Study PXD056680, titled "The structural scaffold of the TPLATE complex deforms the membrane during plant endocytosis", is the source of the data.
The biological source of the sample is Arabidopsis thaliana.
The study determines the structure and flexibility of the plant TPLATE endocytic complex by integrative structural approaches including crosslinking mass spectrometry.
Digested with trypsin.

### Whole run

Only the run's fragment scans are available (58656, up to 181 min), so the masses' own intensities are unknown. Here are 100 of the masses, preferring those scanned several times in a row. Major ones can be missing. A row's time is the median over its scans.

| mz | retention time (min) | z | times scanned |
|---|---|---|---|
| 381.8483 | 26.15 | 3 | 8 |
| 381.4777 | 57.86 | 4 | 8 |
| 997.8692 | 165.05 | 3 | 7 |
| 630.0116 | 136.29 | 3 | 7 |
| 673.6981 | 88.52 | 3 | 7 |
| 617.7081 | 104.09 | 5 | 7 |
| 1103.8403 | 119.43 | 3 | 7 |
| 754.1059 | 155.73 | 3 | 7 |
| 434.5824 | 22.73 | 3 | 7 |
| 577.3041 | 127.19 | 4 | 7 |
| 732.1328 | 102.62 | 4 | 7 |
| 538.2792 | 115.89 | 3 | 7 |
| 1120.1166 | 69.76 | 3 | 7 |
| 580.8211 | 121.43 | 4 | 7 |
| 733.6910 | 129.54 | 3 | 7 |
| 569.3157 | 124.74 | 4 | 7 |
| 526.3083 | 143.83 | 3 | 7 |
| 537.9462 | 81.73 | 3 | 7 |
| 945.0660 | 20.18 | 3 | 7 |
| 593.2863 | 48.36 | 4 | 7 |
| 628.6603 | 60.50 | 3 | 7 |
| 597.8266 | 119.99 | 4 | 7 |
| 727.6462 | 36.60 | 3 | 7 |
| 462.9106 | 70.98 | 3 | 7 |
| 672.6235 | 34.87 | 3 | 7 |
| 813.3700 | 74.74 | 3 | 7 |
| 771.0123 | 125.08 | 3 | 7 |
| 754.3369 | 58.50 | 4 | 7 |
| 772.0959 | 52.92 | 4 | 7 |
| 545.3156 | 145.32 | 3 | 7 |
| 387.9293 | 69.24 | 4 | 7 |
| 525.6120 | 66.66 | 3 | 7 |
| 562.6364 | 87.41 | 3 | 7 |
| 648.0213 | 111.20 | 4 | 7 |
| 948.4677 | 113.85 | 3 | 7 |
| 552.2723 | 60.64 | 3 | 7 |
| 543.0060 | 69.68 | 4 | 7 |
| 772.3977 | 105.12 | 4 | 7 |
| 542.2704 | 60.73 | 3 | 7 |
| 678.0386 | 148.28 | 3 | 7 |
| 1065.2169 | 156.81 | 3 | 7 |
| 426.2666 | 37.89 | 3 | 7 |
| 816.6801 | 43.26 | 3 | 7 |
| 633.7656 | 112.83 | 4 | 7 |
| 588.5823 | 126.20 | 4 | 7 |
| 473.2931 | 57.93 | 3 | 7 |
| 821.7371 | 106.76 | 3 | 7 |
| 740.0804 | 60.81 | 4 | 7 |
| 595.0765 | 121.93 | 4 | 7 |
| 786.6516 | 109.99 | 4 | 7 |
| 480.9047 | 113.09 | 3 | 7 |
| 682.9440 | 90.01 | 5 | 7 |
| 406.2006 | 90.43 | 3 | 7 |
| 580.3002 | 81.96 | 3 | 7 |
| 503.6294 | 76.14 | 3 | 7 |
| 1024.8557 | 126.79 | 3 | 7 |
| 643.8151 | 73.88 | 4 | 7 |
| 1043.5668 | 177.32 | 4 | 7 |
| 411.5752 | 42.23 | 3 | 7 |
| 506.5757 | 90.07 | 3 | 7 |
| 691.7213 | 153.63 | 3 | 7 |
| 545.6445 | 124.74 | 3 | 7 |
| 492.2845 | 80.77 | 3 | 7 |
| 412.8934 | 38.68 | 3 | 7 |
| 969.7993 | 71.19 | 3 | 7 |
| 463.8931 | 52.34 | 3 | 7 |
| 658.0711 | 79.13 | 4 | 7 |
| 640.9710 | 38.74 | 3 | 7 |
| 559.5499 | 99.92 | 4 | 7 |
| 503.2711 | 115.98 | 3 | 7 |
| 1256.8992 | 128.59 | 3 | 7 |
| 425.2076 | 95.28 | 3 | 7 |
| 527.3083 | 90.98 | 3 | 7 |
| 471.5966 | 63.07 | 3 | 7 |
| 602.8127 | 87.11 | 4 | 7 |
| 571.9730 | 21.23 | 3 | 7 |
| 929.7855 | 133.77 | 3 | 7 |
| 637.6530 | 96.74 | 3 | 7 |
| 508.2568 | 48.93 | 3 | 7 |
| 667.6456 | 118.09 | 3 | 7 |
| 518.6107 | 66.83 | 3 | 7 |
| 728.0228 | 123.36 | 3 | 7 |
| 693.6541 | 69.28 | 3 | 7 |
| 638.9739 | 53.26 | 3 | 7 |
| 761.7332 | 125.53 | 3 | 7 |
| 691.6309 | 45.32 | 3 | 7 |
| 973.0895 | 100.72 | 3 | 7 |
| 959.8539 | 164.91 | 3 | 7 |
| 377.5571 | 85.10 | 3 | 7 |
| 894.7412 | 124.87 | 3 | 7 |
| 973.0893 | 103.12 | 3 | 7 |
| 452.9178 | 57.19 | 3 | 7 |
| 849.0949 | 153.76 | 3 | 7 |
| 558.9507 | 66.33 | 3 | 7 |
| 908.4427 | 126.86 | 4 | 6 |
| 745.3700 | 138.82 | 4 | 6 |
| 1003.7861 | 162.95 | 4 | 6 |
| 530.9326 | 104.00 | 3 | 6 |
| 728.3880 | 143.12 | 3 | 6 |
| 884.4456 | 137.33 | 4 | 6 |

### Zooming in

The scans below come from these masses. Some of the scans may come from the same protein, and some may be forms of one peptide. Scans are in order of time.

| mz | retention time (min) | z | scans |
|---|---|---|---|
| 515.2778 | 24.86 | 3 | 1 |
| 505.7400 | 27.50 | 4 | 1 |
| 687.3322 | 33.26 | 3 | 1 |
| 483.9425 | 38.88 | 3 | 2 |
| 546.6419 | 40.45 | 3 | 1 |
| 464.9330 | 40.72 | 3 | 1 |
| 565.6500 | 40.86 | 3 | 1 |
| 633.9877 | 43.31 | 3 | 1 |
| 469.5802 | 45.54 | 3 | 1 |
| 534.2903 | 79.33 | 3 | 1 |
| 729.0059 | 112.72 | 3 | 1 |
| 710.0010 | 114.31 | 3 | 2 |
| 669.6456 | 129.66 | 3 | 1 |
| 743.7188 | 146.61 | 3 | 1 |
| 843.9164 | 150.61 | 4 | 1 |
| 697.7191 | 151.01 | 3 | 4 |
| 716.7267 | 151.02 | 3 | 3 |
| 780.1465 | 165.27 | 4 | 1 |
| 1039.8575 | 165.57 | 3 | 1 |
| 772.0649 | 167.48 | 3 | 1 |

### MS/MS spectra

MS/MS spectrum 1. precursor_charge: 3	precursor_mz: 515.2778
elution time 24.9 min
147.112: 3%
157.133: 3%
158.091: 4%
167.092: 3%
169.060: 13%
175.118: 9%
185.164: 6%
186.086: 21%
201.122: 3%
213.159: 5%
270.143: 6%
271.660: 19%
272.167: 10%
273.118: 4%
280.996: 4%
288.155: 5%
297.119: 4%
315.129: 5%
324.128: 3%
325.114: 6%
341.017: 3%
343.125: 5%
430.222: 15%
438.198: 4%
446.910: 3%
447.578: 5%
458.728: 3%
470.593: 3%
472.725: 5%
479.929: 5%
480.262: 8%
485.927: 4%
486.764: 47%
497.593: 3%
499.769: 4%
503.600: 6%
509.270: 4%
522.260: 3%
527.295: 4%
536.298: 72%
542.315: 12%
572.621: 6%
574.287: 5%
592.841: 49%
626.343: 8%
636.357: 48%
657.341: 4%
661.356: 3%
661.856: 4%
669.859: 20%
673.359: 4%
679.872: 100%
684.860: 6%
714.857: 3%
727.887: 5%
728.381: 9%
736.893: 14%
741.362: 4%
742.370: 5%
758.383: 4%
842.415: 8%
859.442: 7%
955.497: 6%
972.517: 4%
Peptide: ANSSLVLTTDNRPR - 0.99
Protein: DExH-box ATP-dependent RNA helicase DExH12 (BRR2A, Q9SYP1)
Labelled peaks:
- 158.091: a2
- 169.060: b2-NH3
- 175.118: y1
- 185.164: LV-CO internal
- 186.086: b2
- 201.122: SL internal
- 213.159: LV internal
- 270.143: SSL-H2O internal
- 271.660: y4++
- 272.167: y2
- 273.118: b3
- 288.155: SSL internal
- 343.125: b4-NH3
- 430.222: y7++
- 486.764: y8++
- 509.270: precursor-H2O+++
- 527.295: y9-H2O++
- 536.298: y9++
- 542.315: y4
- 592.841: y10++
- 636.357: y11++
- 657.341: y5
- 679.872: y12++
- 727.887: y13-H2O++
- 728.381: y13-NH3++
- 736.893: y13++
- 741.362: y6-NH3
- 758.383: y6
- 842.415: y7-NH3
- 859.442: y7
- 955.497: y8-NH3
- 972.517: y8

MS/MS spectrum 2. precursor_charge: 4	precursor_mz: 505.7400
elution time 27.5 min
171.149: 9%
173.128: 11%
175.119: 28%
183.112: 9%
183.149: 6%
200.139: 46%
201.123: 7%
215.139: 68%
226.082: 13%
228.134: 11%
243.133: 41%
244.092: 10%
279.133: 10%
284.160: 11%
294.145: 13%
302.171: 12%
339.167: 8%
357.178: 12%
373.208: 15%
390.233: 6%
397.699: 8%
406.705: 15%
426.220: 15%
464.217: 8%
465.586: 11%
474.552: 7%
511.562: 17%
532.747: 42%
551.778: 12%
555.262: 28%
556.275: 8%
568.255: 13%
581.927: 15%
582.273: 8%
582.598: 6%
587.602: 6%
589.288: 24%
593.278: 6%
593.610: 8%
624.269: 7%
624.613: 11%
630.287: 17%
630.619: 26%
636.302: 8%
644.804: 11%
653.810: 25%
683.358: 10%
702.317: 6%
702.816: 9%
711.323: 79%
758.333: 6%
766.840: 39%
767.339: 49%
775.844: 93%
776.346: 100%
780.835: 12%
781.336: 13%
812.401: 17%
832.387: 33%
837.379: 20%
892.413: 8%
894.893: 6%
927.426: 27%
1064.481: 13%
Peptide: IENLEDELHDEKENHR - 0.99
Protein: Filament-like plant protein 4 (FPP4, Q0WSY2)
Labelled peaks:
- 175.119: y1
- 200.139: NL-CO internal
- 215.139: a2
- 226.082: EN-H2O internal
- 228.134: NL internal
- 243.133: b2
- 244.092: EN internal
- 339.167: b3-H2O
- 357.178: b3
- 397.699: y6-H2O++
- 406.705: y6++
- 426.220: y3
- 464.217: y7++
- 474.552: y11+++
- 532.747: y8++
- 555.262: y4
- 582.273: b5-NH3
- 589.288: y9++
- 593.278: y14+++
- 593.610: y14+++ iso1
- 644.804: y10-H2O++
- 653.810: y10++
- 683.358: y5
- 702.317: y11-H2O++
- 702.816: y11-NH3++
- 711.323: y11++
- 766.840: y12-H2O++
- 767.339: y12-H2O++ iso1
- 775.844: y12++
- 776.346: y12++ iso1
- 812.401: y6
- 832.387: y13++
- 927.426: y7
- 1064.481: y8

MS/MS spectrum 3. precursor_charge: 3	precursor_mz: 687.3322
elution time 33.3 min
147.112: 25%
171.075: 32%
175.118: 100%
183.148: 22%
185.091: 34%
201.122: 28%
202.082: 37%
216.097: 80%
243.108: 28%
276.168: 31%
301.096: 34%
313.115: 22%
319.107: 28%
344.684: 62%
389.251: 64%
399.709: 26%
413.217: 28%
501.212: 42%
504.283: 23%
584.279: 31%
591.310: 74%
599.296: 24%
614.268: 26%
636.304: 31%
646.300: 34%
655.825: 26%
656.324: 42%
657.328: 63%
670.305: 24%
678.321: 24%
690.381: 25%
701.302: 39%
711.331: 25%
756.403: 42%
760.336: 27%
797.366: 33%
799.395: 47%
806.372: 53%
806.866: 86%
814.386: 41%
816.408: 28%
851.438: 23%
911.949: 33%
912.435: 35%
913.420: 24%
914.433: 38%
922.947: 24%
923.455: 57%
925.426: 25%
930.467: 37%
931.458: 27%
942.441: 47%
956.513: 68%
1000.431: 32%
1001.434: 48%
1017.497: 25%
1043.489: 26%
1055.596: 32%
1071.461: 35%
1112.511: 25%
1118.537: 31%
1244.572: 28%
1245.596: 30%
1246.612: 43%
Peptide: TNNSFHIQTSNQPSDITR - 0.99
Protein: Transcriptional regulator of RNA polII, SAGA, subunit (A0MFB4)
Labelled peaks:
- 175.118: y1
- 185.091: PS internal
- 202.082: NS internal
- 216.097: b2
- 243.108: NQ internal
- 276.168: y2
- 313.115: b3-NH3
- 344.684: y6++
- 389.251: y3
- 399.709: y7-H2O++
- 504.283: y4
- 591.310: y5
- 614.268: b11-NH3++
- 701.302: b6
- 797.366: b7-NH3
- 799.395: y7-NH3
- 814.386: b7
- 914.433: y16-NH3++
- 922.947: y16++
- 925.426: b8-NH3
- 930.467: y8
- 942.441: b8
- 1017.497: y9
- 1043.489: b9
- 1112.511: b10-H2O
- 1118.537: y10
- 1244.572: b11
- 1246.612: y11

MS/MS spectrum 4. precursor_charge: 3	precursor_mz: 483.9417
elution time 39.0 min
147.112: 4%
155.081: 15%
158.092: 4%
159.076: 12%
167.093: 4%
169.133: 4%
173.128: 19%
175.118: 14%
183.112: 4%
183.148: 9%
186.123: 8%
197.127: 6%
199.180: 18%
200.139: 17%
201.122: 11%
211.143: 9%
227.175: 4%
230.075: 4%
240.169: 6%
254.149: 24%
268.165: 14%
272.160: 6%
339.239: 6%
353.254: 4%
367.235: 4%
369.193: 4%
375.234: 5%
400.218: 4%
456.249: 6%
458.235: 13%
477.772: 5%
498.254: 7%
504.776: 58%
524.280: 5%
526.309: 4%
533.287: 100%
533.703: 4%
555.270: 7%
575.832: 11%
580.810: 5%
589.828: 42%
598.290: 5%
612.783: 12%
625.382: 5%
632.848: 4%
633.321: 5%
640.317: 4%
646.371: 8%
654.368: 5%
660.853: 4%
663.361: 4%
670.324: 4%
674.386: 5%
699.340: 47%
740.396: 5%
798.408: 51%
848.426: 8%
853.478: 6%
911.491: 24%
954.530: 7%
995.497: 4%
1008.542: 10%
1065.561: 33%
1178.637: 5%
Peptide: ASIIGPLVTEHAKGG - 0.99
Protein: DEAD-box ATP-dependent RNA helicase 53, mitochondrial (RH53, Q9LUW5)
Labelled peaks:
- 155.081: GP internal
- 159.076: b2
- 173.128: SI-CO internal
- 183.112: SI-H2O internal
- 183.148: PL-CO internal
- 186.123: KG internal
- 199.180: II-CO internal
- 200.139: AK internal
- 201.122: SI internal
- 211.143: PL internal
- 227.175: II internal
- 254.149: b3-H2O
- 268.165: IGP internal
- 272.160: b3
- 367.235: b4-H2O
- 456.249: y9++
- 504.776: y10++
- 524.280: y11-H2O++
- 533.287: y11++
- 589.828: y12++
- 598.290: y6
- 646.371: y13++
- 699.340: y7
- 798.408: y8
- 911.491: y9
- 1008.542: y10
- 1065.561: y11

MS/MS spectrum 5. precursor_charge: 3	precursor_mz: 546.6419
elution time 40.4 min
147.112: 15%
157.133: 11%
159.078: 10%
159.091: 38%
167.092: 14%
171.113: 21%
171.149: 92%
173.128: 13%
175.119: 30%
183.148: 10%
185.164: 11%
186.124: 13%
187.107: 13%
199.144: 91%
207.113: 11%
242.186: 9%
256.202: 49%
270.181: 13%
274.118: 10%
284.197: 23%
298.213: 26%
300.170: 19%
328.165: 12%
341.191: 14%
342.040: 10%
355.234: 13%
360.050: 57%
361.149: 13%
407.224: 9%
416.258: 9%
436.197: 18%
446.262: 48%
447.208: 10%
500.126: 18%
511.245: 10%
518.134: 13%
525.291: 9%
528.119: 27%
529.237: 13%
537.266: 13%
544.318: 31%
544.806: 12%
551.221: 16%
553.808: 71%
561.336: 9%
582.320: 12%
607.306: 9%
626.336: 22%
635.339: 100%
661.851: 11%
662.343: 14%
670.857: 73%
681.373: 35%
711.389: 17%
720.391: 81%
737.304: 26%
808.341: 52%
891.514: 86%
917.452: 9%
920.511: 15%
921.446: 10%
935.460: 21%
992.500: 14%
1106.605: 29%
Peptide: VVVAYGGTPIHQQLR - 0.99
Protein: DEAD-box ATP-dependent RNA helicase 11 (RH11, Q8LA13)
Labelled peaks:
- 159.078: GT internal
- 171.113: VA internal
- 171.149: a2
- 175.119: y1
- 199.144: b2
- 270.181: VVA internal
- 298.213: b3
- 341.191: y5++
- 416.258: y3
- 446.262: y7++
- 525.291: y9++
- 544.318: y4
- 544.806: y10-H2O++
- 553.808: y10++
- 626.336: y11-H2O++
- 635.339: y11++
- 661.851: y12-H2O++
- 662.343: y12-NH3++
- 670.857: y12++
- 681.373: y5
- 711.389: y13-H2O++
- 720.391: y13++
- 891.514: y7
- 1106.605: y10

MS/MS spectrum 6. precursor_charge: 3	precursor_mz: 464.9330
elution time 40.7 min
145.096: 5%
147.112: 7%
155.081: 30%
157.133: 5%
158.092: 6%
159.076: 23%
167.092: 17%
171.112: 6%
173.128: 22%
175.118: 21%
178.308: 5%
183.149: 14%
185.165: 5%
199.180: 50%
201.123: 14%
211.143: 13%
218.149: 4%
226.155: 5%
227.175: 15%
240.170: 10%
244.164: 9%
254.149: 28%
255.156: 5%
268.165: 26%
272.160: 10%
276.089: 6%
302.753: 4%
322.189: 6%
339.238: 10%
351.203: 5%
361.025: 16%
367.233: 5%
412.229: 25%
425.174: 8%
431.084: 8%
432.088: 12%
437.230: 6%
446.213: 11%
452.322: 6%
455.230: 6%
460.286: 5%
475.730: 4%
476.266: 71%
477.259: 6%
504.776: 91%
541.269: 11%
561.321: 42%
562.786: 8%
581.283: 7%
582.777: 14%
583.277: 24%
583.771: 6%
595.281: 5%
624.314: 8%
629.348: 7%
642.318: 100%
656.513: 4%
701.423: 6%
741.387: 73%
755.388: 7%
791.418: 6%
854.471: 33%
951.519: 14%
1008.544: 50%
Against scan 4, the neutral mass is about 57.03 Da lighter. Shared peaks include scan 4's b2 and b3. Shifted by that mass: scan 4's y6 to 541.269 (y4 here), y7 to 642.318 (y5 here), y8 to 741.387 (y6 here), y9 to 854.471 (y7 here), y10 to 951.519 (y8 here).
Peptide: ASIIGPLVTEH[+57.0215]AK - 0.90
Protein: DEAD-box ATP-dependent RNA helicase 53, mitochondrial (RH53, Q9LUW5)
Labelled peaks:
- 147.112: y1
- 155.081: GP internal
- 159.076: b2
- 171.112: IG internal
- 183.149: PL-CO internal
- 199.180: II-CO internal
- 201.123: y2-NH3
- 211.143: PL internal
- 218.149: y2
- 227.175: II internal
- 244.164: a3
- 254.149: b3-H2O
- 268.165: IGP internal
- 272.160: b3
- 367.233: b4-H2O
- 412.229: y3
- 425.174: TEH[+57.0215] internal
- 476.266: y8++
- 504.776: y9++
- 541.269: y4
- 561.321: y10++
- 624.314: y5-H2O
- 642.318: y5
- 741.387: y6
- 854.471: y7
- 951.519: y8
- 1008.544: y9

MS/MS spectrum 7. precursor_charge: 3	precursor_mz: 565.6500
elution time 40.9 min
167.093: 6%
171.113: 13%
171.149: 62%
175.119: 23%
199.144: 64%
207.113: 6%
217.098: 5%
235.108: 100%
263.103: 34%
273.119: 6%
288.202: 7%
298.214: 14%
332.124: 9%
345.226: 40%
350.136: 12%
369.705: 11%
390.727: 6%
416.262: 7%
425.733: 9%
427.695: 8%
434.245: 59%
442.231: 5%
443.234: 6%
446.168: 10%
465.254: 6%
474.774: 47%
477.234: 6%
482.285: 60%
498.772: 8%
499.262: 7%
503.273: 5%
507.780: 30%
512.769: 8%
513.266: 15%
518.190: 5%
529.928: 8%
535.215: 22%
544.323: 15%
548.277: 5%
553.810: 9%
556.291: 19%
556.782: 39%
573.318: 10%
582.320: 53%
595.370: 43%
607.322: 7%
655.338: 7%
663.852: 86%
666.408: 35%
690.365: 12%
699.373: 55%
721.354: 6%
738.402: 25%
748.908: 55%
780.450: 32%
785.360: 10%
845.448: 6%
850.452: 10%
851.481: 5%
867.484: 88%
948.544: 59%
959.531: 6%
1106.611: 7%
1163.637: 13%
Compared with scan 5, the neutral mass is about 57.02 Da heavier. Shared peaks include that scan's b2, b3, y1, y3 and y4. Moved by the same mass, divided by the ion's charge: that scan's y5 to 738.402, y5++ to 369.705, y7 to 948.544, y7++ to 474.774, y9++ to 553.810.
Peptide: VVVAYGGTPIH[+57.0215]QQLR - 0.90
Protein: DEAD-box ATP-dependent RNA helicase 11 (RH11, Q8LA13)
Labelled peaks:
- 171.113: VA internal
- 171.149: a2
- 175.119: y1
- 199.144: b2
- 207.113: AY-CO internal
- 235.108: AY internal
- 288.202: y2
- 298.214: b3
- 369.705: y5++
- 416.262: y3
- 474.774: y7++
- 544.323: y4
- 553.810: y9++
- 573.318: y10-H2O++
- 582.320: y10++
- 655.338: y11-NH3++
- 663.852: y11++
- 690.365: y12-H2O++
- 699.373: y12++
- 738.402: y5
- 748.908: y13++
- 851.481: y6
- 948.544: y7
- 1106.611: y9
- 1163.637: y10

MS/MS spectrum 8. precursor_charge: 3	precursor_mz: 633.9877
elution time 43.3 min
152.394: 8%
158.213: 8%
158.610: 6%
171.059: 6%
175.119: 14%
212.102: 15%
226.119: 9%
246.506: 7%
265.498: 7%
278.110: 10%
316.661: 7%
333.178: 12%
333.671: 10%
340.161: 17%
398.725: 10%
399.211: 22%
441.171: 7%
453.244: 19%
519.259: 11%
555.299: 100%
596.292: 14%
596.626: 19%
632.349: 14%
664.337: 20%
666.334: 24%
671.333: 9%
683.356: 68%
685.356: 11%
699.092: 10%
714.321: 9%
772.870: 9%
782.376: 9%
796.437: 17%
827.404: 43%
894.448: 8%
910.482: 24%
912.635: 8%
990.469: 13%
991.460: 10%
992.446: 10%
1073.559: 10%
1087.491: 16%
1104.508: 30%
Peptide: LPQNPNYYNLQGVSHR - 0.99
Protein: DExH-box ATP-dependent RNA helicase DExH12 (BRR2A, Q9SYP1)
Labelled peaks:
- 175.119: y1
- 212.102: NP internal
- 226.119: PQ internal
- 333.178: y6-H2O++
- 333.671: y6-NH3++
- 340.161: PQN internal
- 398.725: y7++
- 399.211: y3
- 453.244: b4
- 519.259: YNLQ internal
- 555.299: y5
- 596.292: y15+++
- 596.626: y15+++ iso1
- 664.337: b6
- 666.334: y6-NH3
- 683.356: y6
- 714.321: PQNPNY internal
- 772.870: y13-NH3++
- 796.437: y7
- 827.404: b7
- 910.482: y8
- 990.469: b8
- 1087.491: b9-NH3
- 1104.508: b9

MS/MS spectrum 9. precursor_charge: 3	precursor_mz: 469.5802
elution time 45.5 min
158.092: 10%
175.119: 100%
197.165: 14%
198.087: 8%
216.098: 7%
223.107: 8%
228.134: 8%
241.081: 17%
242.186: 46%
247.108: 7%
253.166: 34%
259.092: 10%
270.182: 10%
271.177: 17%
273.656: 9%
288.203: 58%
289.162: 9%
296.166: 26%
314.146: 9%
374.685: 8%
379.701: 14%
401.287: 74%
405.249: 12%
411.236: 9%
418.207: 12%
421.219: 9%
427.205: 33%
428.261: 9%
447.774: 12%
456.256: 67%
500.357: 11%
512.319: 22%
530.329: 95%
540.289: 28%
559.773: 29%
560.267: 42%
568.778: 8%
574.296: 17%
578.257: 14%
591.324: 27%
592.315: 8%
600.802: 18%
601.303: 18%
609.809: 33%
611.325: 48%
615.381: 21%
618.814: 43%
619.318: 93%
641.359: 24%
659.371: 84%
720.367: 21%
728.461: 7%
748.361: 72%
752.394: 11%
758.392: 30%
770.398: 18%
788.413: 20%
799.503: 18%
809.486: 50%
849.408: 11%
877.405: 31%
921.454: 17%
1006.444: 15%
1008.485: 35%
Peptide: RIGEYEEELLR - 0.99
Protein: Filament-like plant protein 4 (FPP4, Q0WSY2)
Labelled peaks:
- 158.092: y1-NH3
- 175.119: y1
- 241.081: EE-H2O internal
- 253.166: b2-NH3
- 259.092: EE internal
- 271.177: y2-NH3
- 288.203: y2
- 374.685: b6++
- 401.287: y3
- 428.261: a4
- 456.256: b4
- 512.319: y4-H2O
- 530.329: y4
- 560.267: b9++
- 591.324: a5
- 601.303: b5-H2O
- 619.318: b5
- 641.359: y5-H2O
- 659.371: y5
- 720.367: a6
- 748.361: b6
- 770.398: y6-H2O
- 788.413: y6
- 849.408: a7
- 877.405: b7
- 1006.444: b8

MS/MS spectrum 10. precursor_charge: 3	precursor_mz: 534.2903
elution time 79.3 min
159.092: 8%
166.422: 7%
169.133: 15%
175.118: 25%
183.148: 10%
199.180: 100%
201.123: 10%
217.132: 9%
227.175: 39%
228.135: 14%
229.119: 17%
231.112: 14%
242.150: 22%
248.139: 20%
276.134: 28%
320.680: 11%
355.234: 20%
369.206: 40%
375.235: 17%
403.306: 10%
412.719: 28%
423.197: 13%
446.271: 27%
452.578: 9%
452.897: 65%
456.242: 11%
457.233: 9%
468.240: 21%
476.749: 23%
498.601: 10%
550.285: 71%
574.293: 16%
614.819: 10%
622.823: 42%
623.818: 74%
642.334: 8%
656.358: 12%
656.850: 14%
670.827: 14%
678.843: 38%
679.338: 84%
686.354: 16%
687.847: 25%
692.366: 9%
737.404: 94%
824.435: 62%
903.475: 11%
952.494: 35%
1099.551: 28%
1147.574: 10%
Peptide: LLQFFQSPH[+57.0215]ASLR - 0.90
Protein: Transportin-1 (TRN1, Q8H0U4)
Labelled peaks:
- 175.118: y1
- 199.180: a2
- 201.123: SL internal
- 227.175: b2
- 242.150: LQ internal
- 248.139: QF-CO internal
- 276.134: QF internal
- 320.680: y5++
- 355.234: b3
- 369.206: y6++
- 375.235: y3
- 412.719: y7++
- 446.271: y4
- 468.240: y8-NH3++
- 476.749: y8++
- 550.285: y9++
- 614.819: y10-H2O++
- 623.818: y10++
- 678.843: y11-H2O++
- 679.338: y11-NH3++
- 687.847: y11++
- 737.404: y6
- 824.435: y7
- 952.494: y8

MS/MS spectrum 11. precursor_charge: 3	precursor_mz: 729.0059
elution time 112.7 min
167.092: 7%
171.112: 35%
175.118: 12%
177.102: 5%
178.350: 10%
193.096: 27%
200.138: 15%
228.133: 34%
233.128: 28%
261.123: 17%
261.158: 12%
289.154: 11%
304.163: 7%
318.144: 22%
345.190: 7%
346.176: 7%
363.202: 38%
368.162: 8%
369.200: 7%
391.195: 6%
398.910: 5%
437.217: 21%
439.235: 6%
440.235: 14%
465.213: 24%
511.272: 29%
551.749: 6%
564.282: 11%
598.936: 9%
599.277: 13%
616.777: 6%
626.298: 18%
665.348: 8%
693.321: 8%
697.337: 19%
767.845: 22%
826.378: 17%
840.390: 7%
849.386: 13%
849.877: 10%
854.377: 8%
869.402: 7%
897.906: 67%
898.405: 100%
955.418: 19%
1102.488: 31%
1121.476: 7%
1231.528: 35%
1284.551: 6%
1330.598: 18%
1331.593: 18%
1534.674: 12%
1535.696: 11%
Peptide: GLGYPYGFVEFEEADAAH[+57.0215]R - 0.90
Protein: RNA-binding protein-like (Q9FJK5)
Labelled peaks:
- 171.112: b2
- 175.118: y1
- 200.138: a3
- 228.133: b3
- 233.128: YP-CO internal
- 261.123: YP internal
- 304.163: GFV internal
- 318.144: GYP internal
- 363.202: a4
- 368.162: YGF internal
- 369.200: y2
- 391.195: b4
- 440.235: y3
- 465.213: PYGF internal
- 511.272: y4
- 551.749: y9++
- 564.282: PYGFV internal
- 626.298: y5
- 693.321: PYGFVE internal
- 697.337: y6
- 767.845: y13++
- 826.378: y7
- 849.386: y14++
- 897.906: y15++
- 898.405: y15++ iso1
- 955.418: y8
- 1102.488: y9
- 1231.528: y10
- 1330.598: y11
- 1331.593: y11 iso1
- 1534.674: y13

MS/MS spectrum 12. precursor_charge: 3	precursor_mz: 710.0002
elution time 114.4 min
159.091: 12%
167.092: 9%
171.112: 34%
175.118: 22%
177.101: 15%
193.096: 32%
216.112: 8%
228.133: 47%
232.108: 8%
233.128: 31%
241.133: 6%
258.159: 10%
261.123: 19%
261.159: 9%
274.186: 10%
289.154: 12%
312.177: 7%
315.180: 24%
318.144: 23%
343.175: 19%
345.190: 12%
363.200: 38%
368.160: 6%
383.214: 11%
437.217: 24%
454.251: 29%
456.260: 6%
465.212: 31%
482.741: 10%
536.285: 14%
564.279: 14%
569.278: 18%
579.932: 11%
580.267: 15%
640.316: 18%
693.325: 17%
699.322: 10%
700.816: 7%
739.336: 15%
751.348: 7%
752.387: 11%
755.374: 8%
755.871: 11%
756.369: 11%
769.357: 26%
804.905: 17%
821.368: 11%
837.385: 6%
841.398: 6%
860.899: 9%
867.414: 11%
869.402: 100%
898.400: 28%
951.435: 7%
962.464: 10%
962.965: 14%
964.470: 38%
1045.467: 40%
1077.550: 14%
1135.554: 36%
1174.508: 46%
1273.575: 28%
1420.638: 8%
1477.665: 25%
Against scan 11, the neutral mass is about 57.02 Da lighter. The peaks in common include that scan's b2, b3 and y1. Shifted by that mass: that scan's y2 to 312.177, y3 to 383.214, y4 to 454.251, y5 to 569.278, y6 to 640.316.
Peptide: GLGYPYGFVEFEEADAAHR - 0.99
Protein: RNA-binding protein-like (Q9FJK5)
Labelled peaks:
- 171.112: b2
- 175.118: y1
- 228.133: b3
- 233.128: YP-CO internal
- 261.123: YP internal
- 312.177: y2
- 318.144: GYP internal
- 368.160: YGF internal
- 383.214: y3
- 454.251: y4
- 465.212: PYGF internal
- 564.279: PYGFV internal
- 569.278: y5
- 640.316: y6
- 693.325: PYGFVE internal
- 739.336: y13++
- 751.348: y7-H2O
- 769.357: y7
- 837.385: b8-H2O
- 869.402: y15++
- 898.400: y8
- 1045.467: y9
- 1174.508: y10
- 1273.575: y11
- 1420.638: y12
- 1477.665: y13

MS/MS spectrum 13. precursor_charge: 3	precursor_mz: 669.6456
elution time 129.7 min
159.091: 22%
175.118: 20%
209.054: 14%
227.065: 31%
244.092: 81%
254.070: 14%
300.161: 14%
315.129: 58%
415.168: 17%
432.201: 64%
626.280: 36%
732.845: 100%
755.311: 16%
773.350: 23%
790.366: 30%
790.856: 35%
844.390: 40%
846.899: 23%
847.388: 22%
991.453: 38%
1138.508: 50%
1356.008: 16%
Peptide: DQALDPTQFFAFGHPC[+57.0215]R - 0.99
Protein: Dicer-like protein 4 (DCL4, P84634)
Labelled peaks:
- 175.118: y1
- 227.065: b2-NH3
- 244.092: b2
- 315.129: b3
- 432.201: y3
- 626.280: y5
- 732.845: y12++
- 773.350: y6
- 844.390: y7
- 846.899: y14++
- 991.453: y8

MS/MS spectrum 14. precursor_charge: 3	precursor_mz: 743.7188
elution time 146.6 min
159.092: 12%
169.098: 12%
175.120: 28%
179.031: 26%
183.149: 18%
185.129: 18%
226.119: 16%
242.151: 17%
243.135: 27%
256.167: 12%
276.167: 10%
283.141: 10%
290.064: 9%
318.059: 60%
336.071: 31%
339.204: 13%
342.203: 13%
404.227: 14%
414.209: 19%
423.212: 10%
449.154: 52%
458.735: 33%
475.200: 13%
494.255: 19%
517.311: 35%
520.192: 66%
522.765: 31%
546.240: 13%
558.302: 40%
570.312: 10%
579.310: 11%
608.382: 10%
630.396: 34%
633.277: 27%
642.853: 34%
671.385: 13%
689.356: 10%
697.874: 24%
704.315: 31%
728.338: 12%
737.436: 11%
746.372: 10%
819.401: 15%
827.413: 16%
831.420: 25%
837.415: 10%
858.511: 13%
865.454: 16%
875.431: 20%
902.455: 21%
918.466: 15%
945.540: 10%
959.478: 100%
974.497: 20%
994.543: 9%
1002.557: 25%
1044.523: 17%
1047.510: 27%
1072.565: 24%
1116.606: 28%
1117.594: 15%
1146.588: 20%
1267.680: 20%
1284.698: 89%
Peptide: [+57.0215]-C[+57.0215]TGVALSVAAGLLGAC[+57.0215]LPGTGAR - 0.35
Protein: Protein transport protein SEC23 F (SEC23F, Q8VXX0) (or a close relative), if the peptide is right
Labelled peaks:
- 175.120: y1
- 242.151: VAA internal
- 404.227: y4
- 475.200: b4
- 546.240: b5
- 558.302: y6
- 671.385: y7
- 728.338: b7-H2O
- 827.413: b8-H2O
- 831.420: y8
- 902.455: y9
- 959.478: y10
- 1044.523: b11
- 1072.565: y11

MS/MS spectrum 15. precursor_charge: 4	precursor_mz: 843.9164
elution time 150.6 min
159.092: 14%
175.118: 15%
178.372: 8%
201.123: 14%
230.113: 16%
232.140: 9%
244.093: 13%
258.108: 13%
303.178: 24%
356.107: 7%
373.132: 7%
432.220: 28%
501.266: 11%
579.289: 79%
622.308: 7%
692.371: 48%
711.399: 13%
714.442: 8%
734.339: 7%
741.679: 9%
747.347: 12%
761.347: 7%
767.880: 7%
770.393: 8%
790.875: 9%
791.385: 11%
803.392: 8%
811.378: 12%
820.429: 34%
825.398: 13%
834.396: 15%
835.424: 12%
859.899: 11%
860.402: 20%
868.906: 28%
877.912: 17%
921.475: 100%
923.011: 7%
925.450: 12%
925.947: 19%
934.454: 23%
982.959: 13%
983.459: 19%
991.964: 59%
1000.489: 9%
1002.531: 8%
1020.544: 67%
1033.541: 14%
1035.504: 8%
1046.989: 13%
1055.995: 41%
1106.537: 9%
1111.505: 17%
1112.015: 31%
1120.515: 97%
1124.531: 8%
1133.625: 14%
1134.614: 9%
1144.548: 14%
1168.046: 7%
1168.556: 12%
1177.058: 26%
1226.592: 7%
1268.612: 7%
Peptide: ETLC[+57.0215]HGIGYLHEGLSSLDQEIVTQLFEAGR - 0.99
Protein: DExH-box ATP-dependent RNA helicase DExH12 (BRR2A, Q9SYP1)
Labelled peaks:
- 175.118: y1
- 201.123: LS internal
- 230.113: TQ internal
- 232.140: y2
- 244.093: DQ internal
- 258.108: QE internal
- 303.178: y3
- 373.132: DQE internal
- 432.220: y4
- 579.289: y5
- 692.371: y6
- 734.339: b13++
- 747.347: b20+++
- 790.875: b14++
- 811.378: b7
- 820.429: y7
- 825.398: b15-H2O++
- 834.396: b15++
- 868.906: b16-H2O++
- 877.912: b16++
- 921.475: y8
- 925.450: b17-H2O++
- 925.947: b17-H2O++ iso1
- 934.454: b17++
- 982.959: b18-H2O++
- 983.459: b18-H2O++ iso1
- 991.964: b18++
- 1002.531: y9-H2O
- 1020.544: y9
- 1046.989: b19-H2O++
- 1055.995: b19++
- 1106.537: y20-NH3++
- 1111.505: b20-H2O++
- 1112.015: b20-NH3++
- 1120.515: b20++
- 1133.625: y10
- 1144.548: b10
- 1168.046: b21-H2O++
- 1168.556: b21-NH3++
- 1177.058: b21++
- 1226.592: b22++
- 1268.612: b23-NH3++

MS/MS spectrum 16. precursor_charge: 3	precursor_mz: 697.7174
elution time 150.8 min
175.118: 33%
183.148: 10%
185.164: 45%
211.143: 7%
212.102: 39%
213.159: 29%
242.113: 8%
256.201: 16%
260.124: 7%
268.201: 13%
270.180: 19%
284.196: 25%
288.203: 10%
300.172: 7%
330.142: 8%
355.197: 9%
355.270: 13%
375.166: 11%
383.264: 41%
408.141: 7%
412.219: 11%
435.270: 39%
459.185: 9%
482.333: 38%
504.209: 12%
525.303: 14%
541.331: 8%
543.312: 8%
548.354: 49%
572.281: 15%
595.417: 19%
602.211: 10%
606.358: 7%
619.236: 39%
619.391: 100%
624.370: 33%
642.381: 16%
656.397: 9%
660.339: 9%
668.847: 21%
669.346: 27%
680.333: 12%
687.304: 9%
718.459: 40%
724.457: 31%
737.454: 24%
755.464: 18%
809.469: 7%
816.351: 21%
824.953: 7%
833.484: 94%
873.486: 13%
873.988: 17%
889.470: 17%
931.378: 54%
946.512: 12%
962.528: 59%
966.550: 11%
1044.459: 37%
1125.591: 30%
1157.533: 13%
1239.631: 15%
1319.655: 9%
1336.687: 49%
Peptide: LVGLSATLPNYEDVALFLR - 0.90
Protein: DExH-box ATP-dependent RNA helicase DExH12 (BRR2A, Q9SYP1)
Labelled peaks:
- 175.118: y1
- 183.148: LP-CO internal
- 185.164: a2
- 211.143: LP internal
- 212.102: PN internal
- 213.159: b2
- 242.113: SAT-H2O internal
- 260.124: SAT internal
- 270.180: b3
- 284.196: VAL internal
- 288.203: y2
- 355.270: a4
- 375.166: PNY internal
- 383.264: b4
- 408.141: YED internal
- 435.270: y3
- 504.209: PNYE internal
- 541.331: b6
- 548.354: y4
- 619.236: PNYED internal
- 619.391: y5
- 624.370: b7-H2O
- 642.381: b7
- 660.339: y11-NH3++
- 668.847: y11++
- 669.346: y11++ iso1
- 718.459: y6
- 737.454: b8-H2O
- 755.464: b8
- 833.484: y7
- 962.528: y8
- 1125.591: y9
- 1239.631: y10
- 1319.655: y11-NH3
- 1336.687: y11

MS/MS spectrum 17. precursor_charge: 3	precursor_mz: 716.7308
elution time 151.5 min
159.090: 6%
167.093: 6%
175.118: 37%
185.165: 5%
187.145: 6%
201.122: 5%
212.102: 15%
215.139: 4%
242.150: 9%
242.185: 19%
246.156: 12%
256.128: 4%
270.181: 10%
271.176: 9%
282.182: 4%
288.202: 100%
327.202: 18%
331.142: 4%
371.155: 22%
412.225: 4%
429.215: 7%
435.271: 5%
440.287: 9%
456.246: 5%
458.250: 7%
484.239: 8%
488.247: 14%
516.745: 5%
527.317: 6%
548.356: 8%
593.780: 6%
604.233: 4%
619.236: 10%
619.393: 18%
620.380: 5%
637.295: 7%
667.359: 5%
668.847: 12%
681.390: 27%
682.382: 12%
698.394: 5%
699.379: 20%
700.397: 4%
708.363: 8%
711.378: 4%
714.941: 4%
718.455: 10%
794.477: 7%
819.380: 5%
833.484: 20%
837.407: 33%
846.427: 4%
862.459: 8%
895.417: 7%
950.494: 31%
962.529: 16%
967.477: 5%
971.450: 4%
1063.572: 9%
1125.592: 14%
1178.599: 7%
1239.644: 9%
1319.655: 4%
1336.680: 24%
Against scan 16, this peptide measures about 57.04 Da heavier. Shared peaks include scan 16's y5, y6, y7, y8, y9, y10, y11 and y11++.
Peptide: [+57.0215]-LVGLSATLPNYEDVALFLR - 0.70
Protein: DExH-box ATP-dependent RNA helicase DExH12 (BRR2A, Q9SYP1), if the peptide is right
Labelled peaks:
- 175.118: y1
- 187.145: TL-CO internal
- 201.122: LS internal
- 212.102: PN internal
- 215.139: TL internal
- 242.185: a2
- 270.181: b2
- 271.176: y2-NH3
- 288.202: y2
- 327.202: b3
- 435.271: y3
- 440.287: b4
- 488.247: LPNY internal
- 527.317: b5
- 548.356: y4
- 619.236: PNYED internal
- 619.393: y5
- 668.847: y11++
- 681.390: b7-H2O
- 718.455: y6
- 794.477: b8-H2O
- 833.484: y7
- 846.427: y15-NH3++
- 962.529: y8
- 1125.592: y9
- 1239.644: y10
- 1319.655: y11-NH3
- 1336.680: y11

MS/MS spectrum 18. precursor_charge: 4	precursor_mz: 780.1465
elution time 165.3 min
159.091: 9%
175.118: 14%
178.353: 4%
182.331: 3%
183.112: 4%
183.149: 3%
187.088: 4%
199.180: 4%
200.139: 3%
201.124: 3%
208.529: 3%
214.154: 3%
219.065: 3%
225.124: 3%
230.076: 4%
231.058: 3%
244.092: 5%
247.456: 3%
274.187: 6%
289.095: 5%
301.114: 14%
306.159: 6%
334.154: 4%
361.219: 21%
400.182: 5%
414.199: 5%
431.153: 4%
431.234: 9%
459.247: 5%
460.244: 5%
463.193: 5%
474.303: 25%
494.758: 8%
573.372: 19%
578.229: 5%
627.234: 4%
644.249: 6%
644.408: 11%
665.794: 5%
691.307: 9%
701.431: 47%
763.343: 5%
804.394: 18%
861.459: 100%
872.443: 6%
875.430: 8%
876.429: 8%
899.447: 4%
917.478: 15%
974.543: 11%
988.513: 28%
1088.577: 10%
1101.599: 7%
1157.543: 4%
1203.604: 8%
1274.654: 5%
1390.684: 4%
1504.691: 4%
Peptide: FWEDLLLALVGDQLDDADNIC[+57.0215]GAVLSVR - 0.99
Protein: Eukaryotic translation initiation factor NCBP (NCBP, Q9FK59)
Labelled peaks:
- 159.091: imm(W)
- 175.118: y1
- 183.112: LS-H2O internal
- 201.124: LS internal
- 230.076: DN internal
- 244.092: DQ internal
- 274.187: y2
- 289.095: C[+57.0215]GA internal
- 301.114: GDQ internal
- 306.159: a2
- 334.154: b2
- 361.219: y3
- 400.182: VGDQ internal
- 414.199: GDQL internal
- 431.153: WED internal
- 431.234: y8++
- 463.193: b3
- 474.303: y4
- 573.372: y5
- 578.229: b4
- 644.408: y6
- 691.307: b5
- 701.431: y7
- 804.394: b6
- 861.459: y8
- 917.478: b7
- 974.543: y9
- 988.513: b8
- 1088.577: y10
- 1101.599: b9
- 1203.604: y11
- 1274.654: y12
- 1504.691: y14

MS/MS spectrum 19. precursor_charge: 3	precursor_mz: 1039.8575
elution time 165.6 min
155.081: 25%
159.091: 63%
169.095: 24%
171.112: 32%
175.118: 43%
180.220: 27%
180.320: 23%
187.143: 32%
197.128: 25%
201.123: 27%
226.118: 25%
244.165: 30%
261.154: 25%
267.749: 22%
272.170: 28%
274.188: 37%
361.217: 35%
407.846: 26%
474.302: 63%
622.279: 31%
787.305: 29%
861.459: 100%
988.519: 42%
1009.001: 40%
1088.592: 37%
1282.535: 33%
The same neutral mass as scan 18, at another charge and at about the same time. Shared peaks include scan 18's b8, y1, y2, y3, y4, y8 and y10.
Peptide: FWEDLLLALVGDQLDDADNIC[+57.0215]GAVLSVR - 0.90
Protein: Eukaryotic translation initiation factor NCBP (NCBP, Q9FK59)
Labelled peaks:
- 159.091: imm(W)
- 171.112: AV internal
- 175.118: y1
- 201.123: LS internal
- 274.188: y2
- 361.217: y3
- 474.302: y4
- 861.459: y8
- 988.519: b8
- 1009.001: y19++
- 1088.592: y10

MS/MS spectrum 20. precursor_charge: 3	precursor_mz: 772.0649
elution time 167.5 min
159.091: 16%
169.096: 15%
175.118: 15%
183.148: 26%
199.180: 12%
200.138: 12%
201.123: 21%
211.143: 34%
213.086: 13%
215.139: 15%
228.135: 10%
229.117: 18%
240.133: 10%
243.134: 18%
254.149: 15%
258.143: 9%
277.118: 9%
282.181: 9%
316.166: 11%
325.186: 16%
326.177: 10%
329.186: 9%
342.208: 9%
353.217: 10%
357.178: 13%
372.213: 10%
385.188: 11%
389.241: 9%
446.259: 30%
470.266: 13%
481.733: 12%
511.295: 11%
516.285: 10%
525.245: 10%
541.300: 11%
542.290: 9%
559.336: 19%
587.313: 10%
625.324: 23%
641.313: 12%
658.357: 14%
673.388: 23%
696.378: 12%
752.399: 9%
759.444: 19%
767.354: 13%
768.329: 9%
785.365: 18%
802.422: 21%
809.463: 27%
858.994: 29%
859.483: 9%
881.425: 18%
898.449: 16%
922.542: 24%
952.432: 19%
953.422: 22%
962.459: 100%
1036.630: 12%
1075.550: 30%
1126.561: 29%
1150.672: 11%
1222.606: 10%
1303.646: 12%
Peptide: LENLAEDLLDLLC[+57.0215]ENLGLEK - 0.99
Protein: 1-aminocyclopropane-1-carboxylate oxidase 2 (ACO2, Q41931)
Labelled peaks:
- 200.138: NL-CO internal
- 201.123: DL-CO internal
- 215.139: a2
- 228.135: NL internal
- 229.117: DL internal
- 243.134: b2
- 258.143: y2-H2O
- 329.186: a3
- 357.178: b3
- 372.213: y3-NH3
- 389.241: y3
- 446.259: y4
- 470.266: b4
- 481.733: y8++
- 541.300: b5
- 559.336: y5
- 673.388: y6
- 767.354: b7-H2O
- 768.329: b7-NH3
- 785.365: b7
- 802.422: y7
- 881.425: b8-NH3
- 898.449: b8
- 962.459: y8
- 1075.550: y9
- 1126.561: b10
- 1222.606: b11-NH3
- 1303.646: y11

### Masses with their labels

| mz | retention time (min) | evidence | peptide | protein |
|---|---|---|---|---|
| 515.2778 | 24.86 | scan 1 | ANSSLVLTTDNRPR | BRR2A |
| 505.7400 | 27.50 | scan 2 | IENLEDELHDEKENHR | FPP4 |
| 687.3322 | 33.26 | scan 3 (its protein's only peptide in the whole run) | TNNSFHIQTSNQPSDITR | Transcriptional regulator of RNA polII, SAGA, subunit (A0MFB4) (rests on one peptide) |
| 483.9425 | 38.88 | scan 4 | ASIIGPLVTEHAKGG | RH53 |
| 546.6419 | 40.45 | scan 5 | VVVAYGGTPIHQQLR | RH11 |
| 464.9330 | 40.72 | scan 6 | ASIIGPLVTEH[+57.0215]AK | RH53 |
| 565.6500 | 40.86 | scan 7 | VVVAYGGTPIH[+57.0215]QQLR | RH11 |
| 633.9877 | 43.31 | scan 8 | LPQNPNYYNLQGVSHR | BRR2A |
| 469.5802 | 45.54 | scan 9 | RIGEYEEELLR | FPP4 |
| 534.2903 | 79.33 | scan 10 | LLQFFQSPH[+57.0215]ASLR | TRN1 |
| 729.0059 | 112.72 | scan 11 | GLGYPYGFVEFEEADAAH[+57.0215]R | RNA-binding protein-like (Q9FJK5) |
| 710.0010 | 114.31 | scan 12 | GLGYPYGFVEFEEADAAHR | RNA-binding protein-like (Q9FJK5) |
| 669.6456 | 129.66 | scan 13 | DQALDPTQFFAFGHPC[+57.0215]R | DCL4 |
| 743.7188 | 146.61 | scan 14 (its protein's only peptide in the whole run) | [+57.0215]-C[+57.0215]TGVALSVAAGLLGAC[+57.0215]LPGTGAR (only a guess) | SEC23F (or a close relative), if the peptide is right (rests on one peptide) |
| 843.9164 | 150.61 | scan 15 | ETLC[+57.0215]HGIGYLHEGLSSLDQEIVTQLFEAGR | BRR2A |
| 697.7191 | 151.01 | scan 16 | LVGLSATLPNYEDVALFLR | BRR2A |
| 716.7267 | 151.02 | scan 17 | [+57.0215]-LVGLSATLPNYEDVALFLR (uncertain) | BRR2A, if the peptide is right |
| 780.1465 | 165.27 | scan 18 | FWEDLLLALVGDQLDDADNIC[+57.0215]GAVLSVR | NCBP |
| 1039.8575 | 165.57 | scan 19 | FWEDLLLALVGDQLDDADNIC[+57.0215]GAVLSVR | NCBP |
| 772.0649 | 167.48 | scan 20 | LENLAEDLLDLLC[+57.0215]ENLGLEK | ACO2 |

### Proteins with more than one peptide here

- Scans 1, 8, 15 and 16: 4 peptides of DExH-box ATP-dependent RNA helicase DExH12 (BRR2A, Q9SYP1). These scans cover residues 21-34, 672-690, 1638-1667 and 1791-1806 of its 2171 residues. Scan 17 may belong here too.
- Scans 2 and 9: 2 peptides of Filament-like plant protein 4 (FPP4, Q0WSY2). These scans cover residues 174-184 and 815-830 of its 982 residues.
- Scans 4 and 6: 2 peptides of DEAD-box ATP-dependent RNA helicase 53, mitochondrial (RH53, Q9LUW5). These scans cover residues 336-350 of its 616 residues.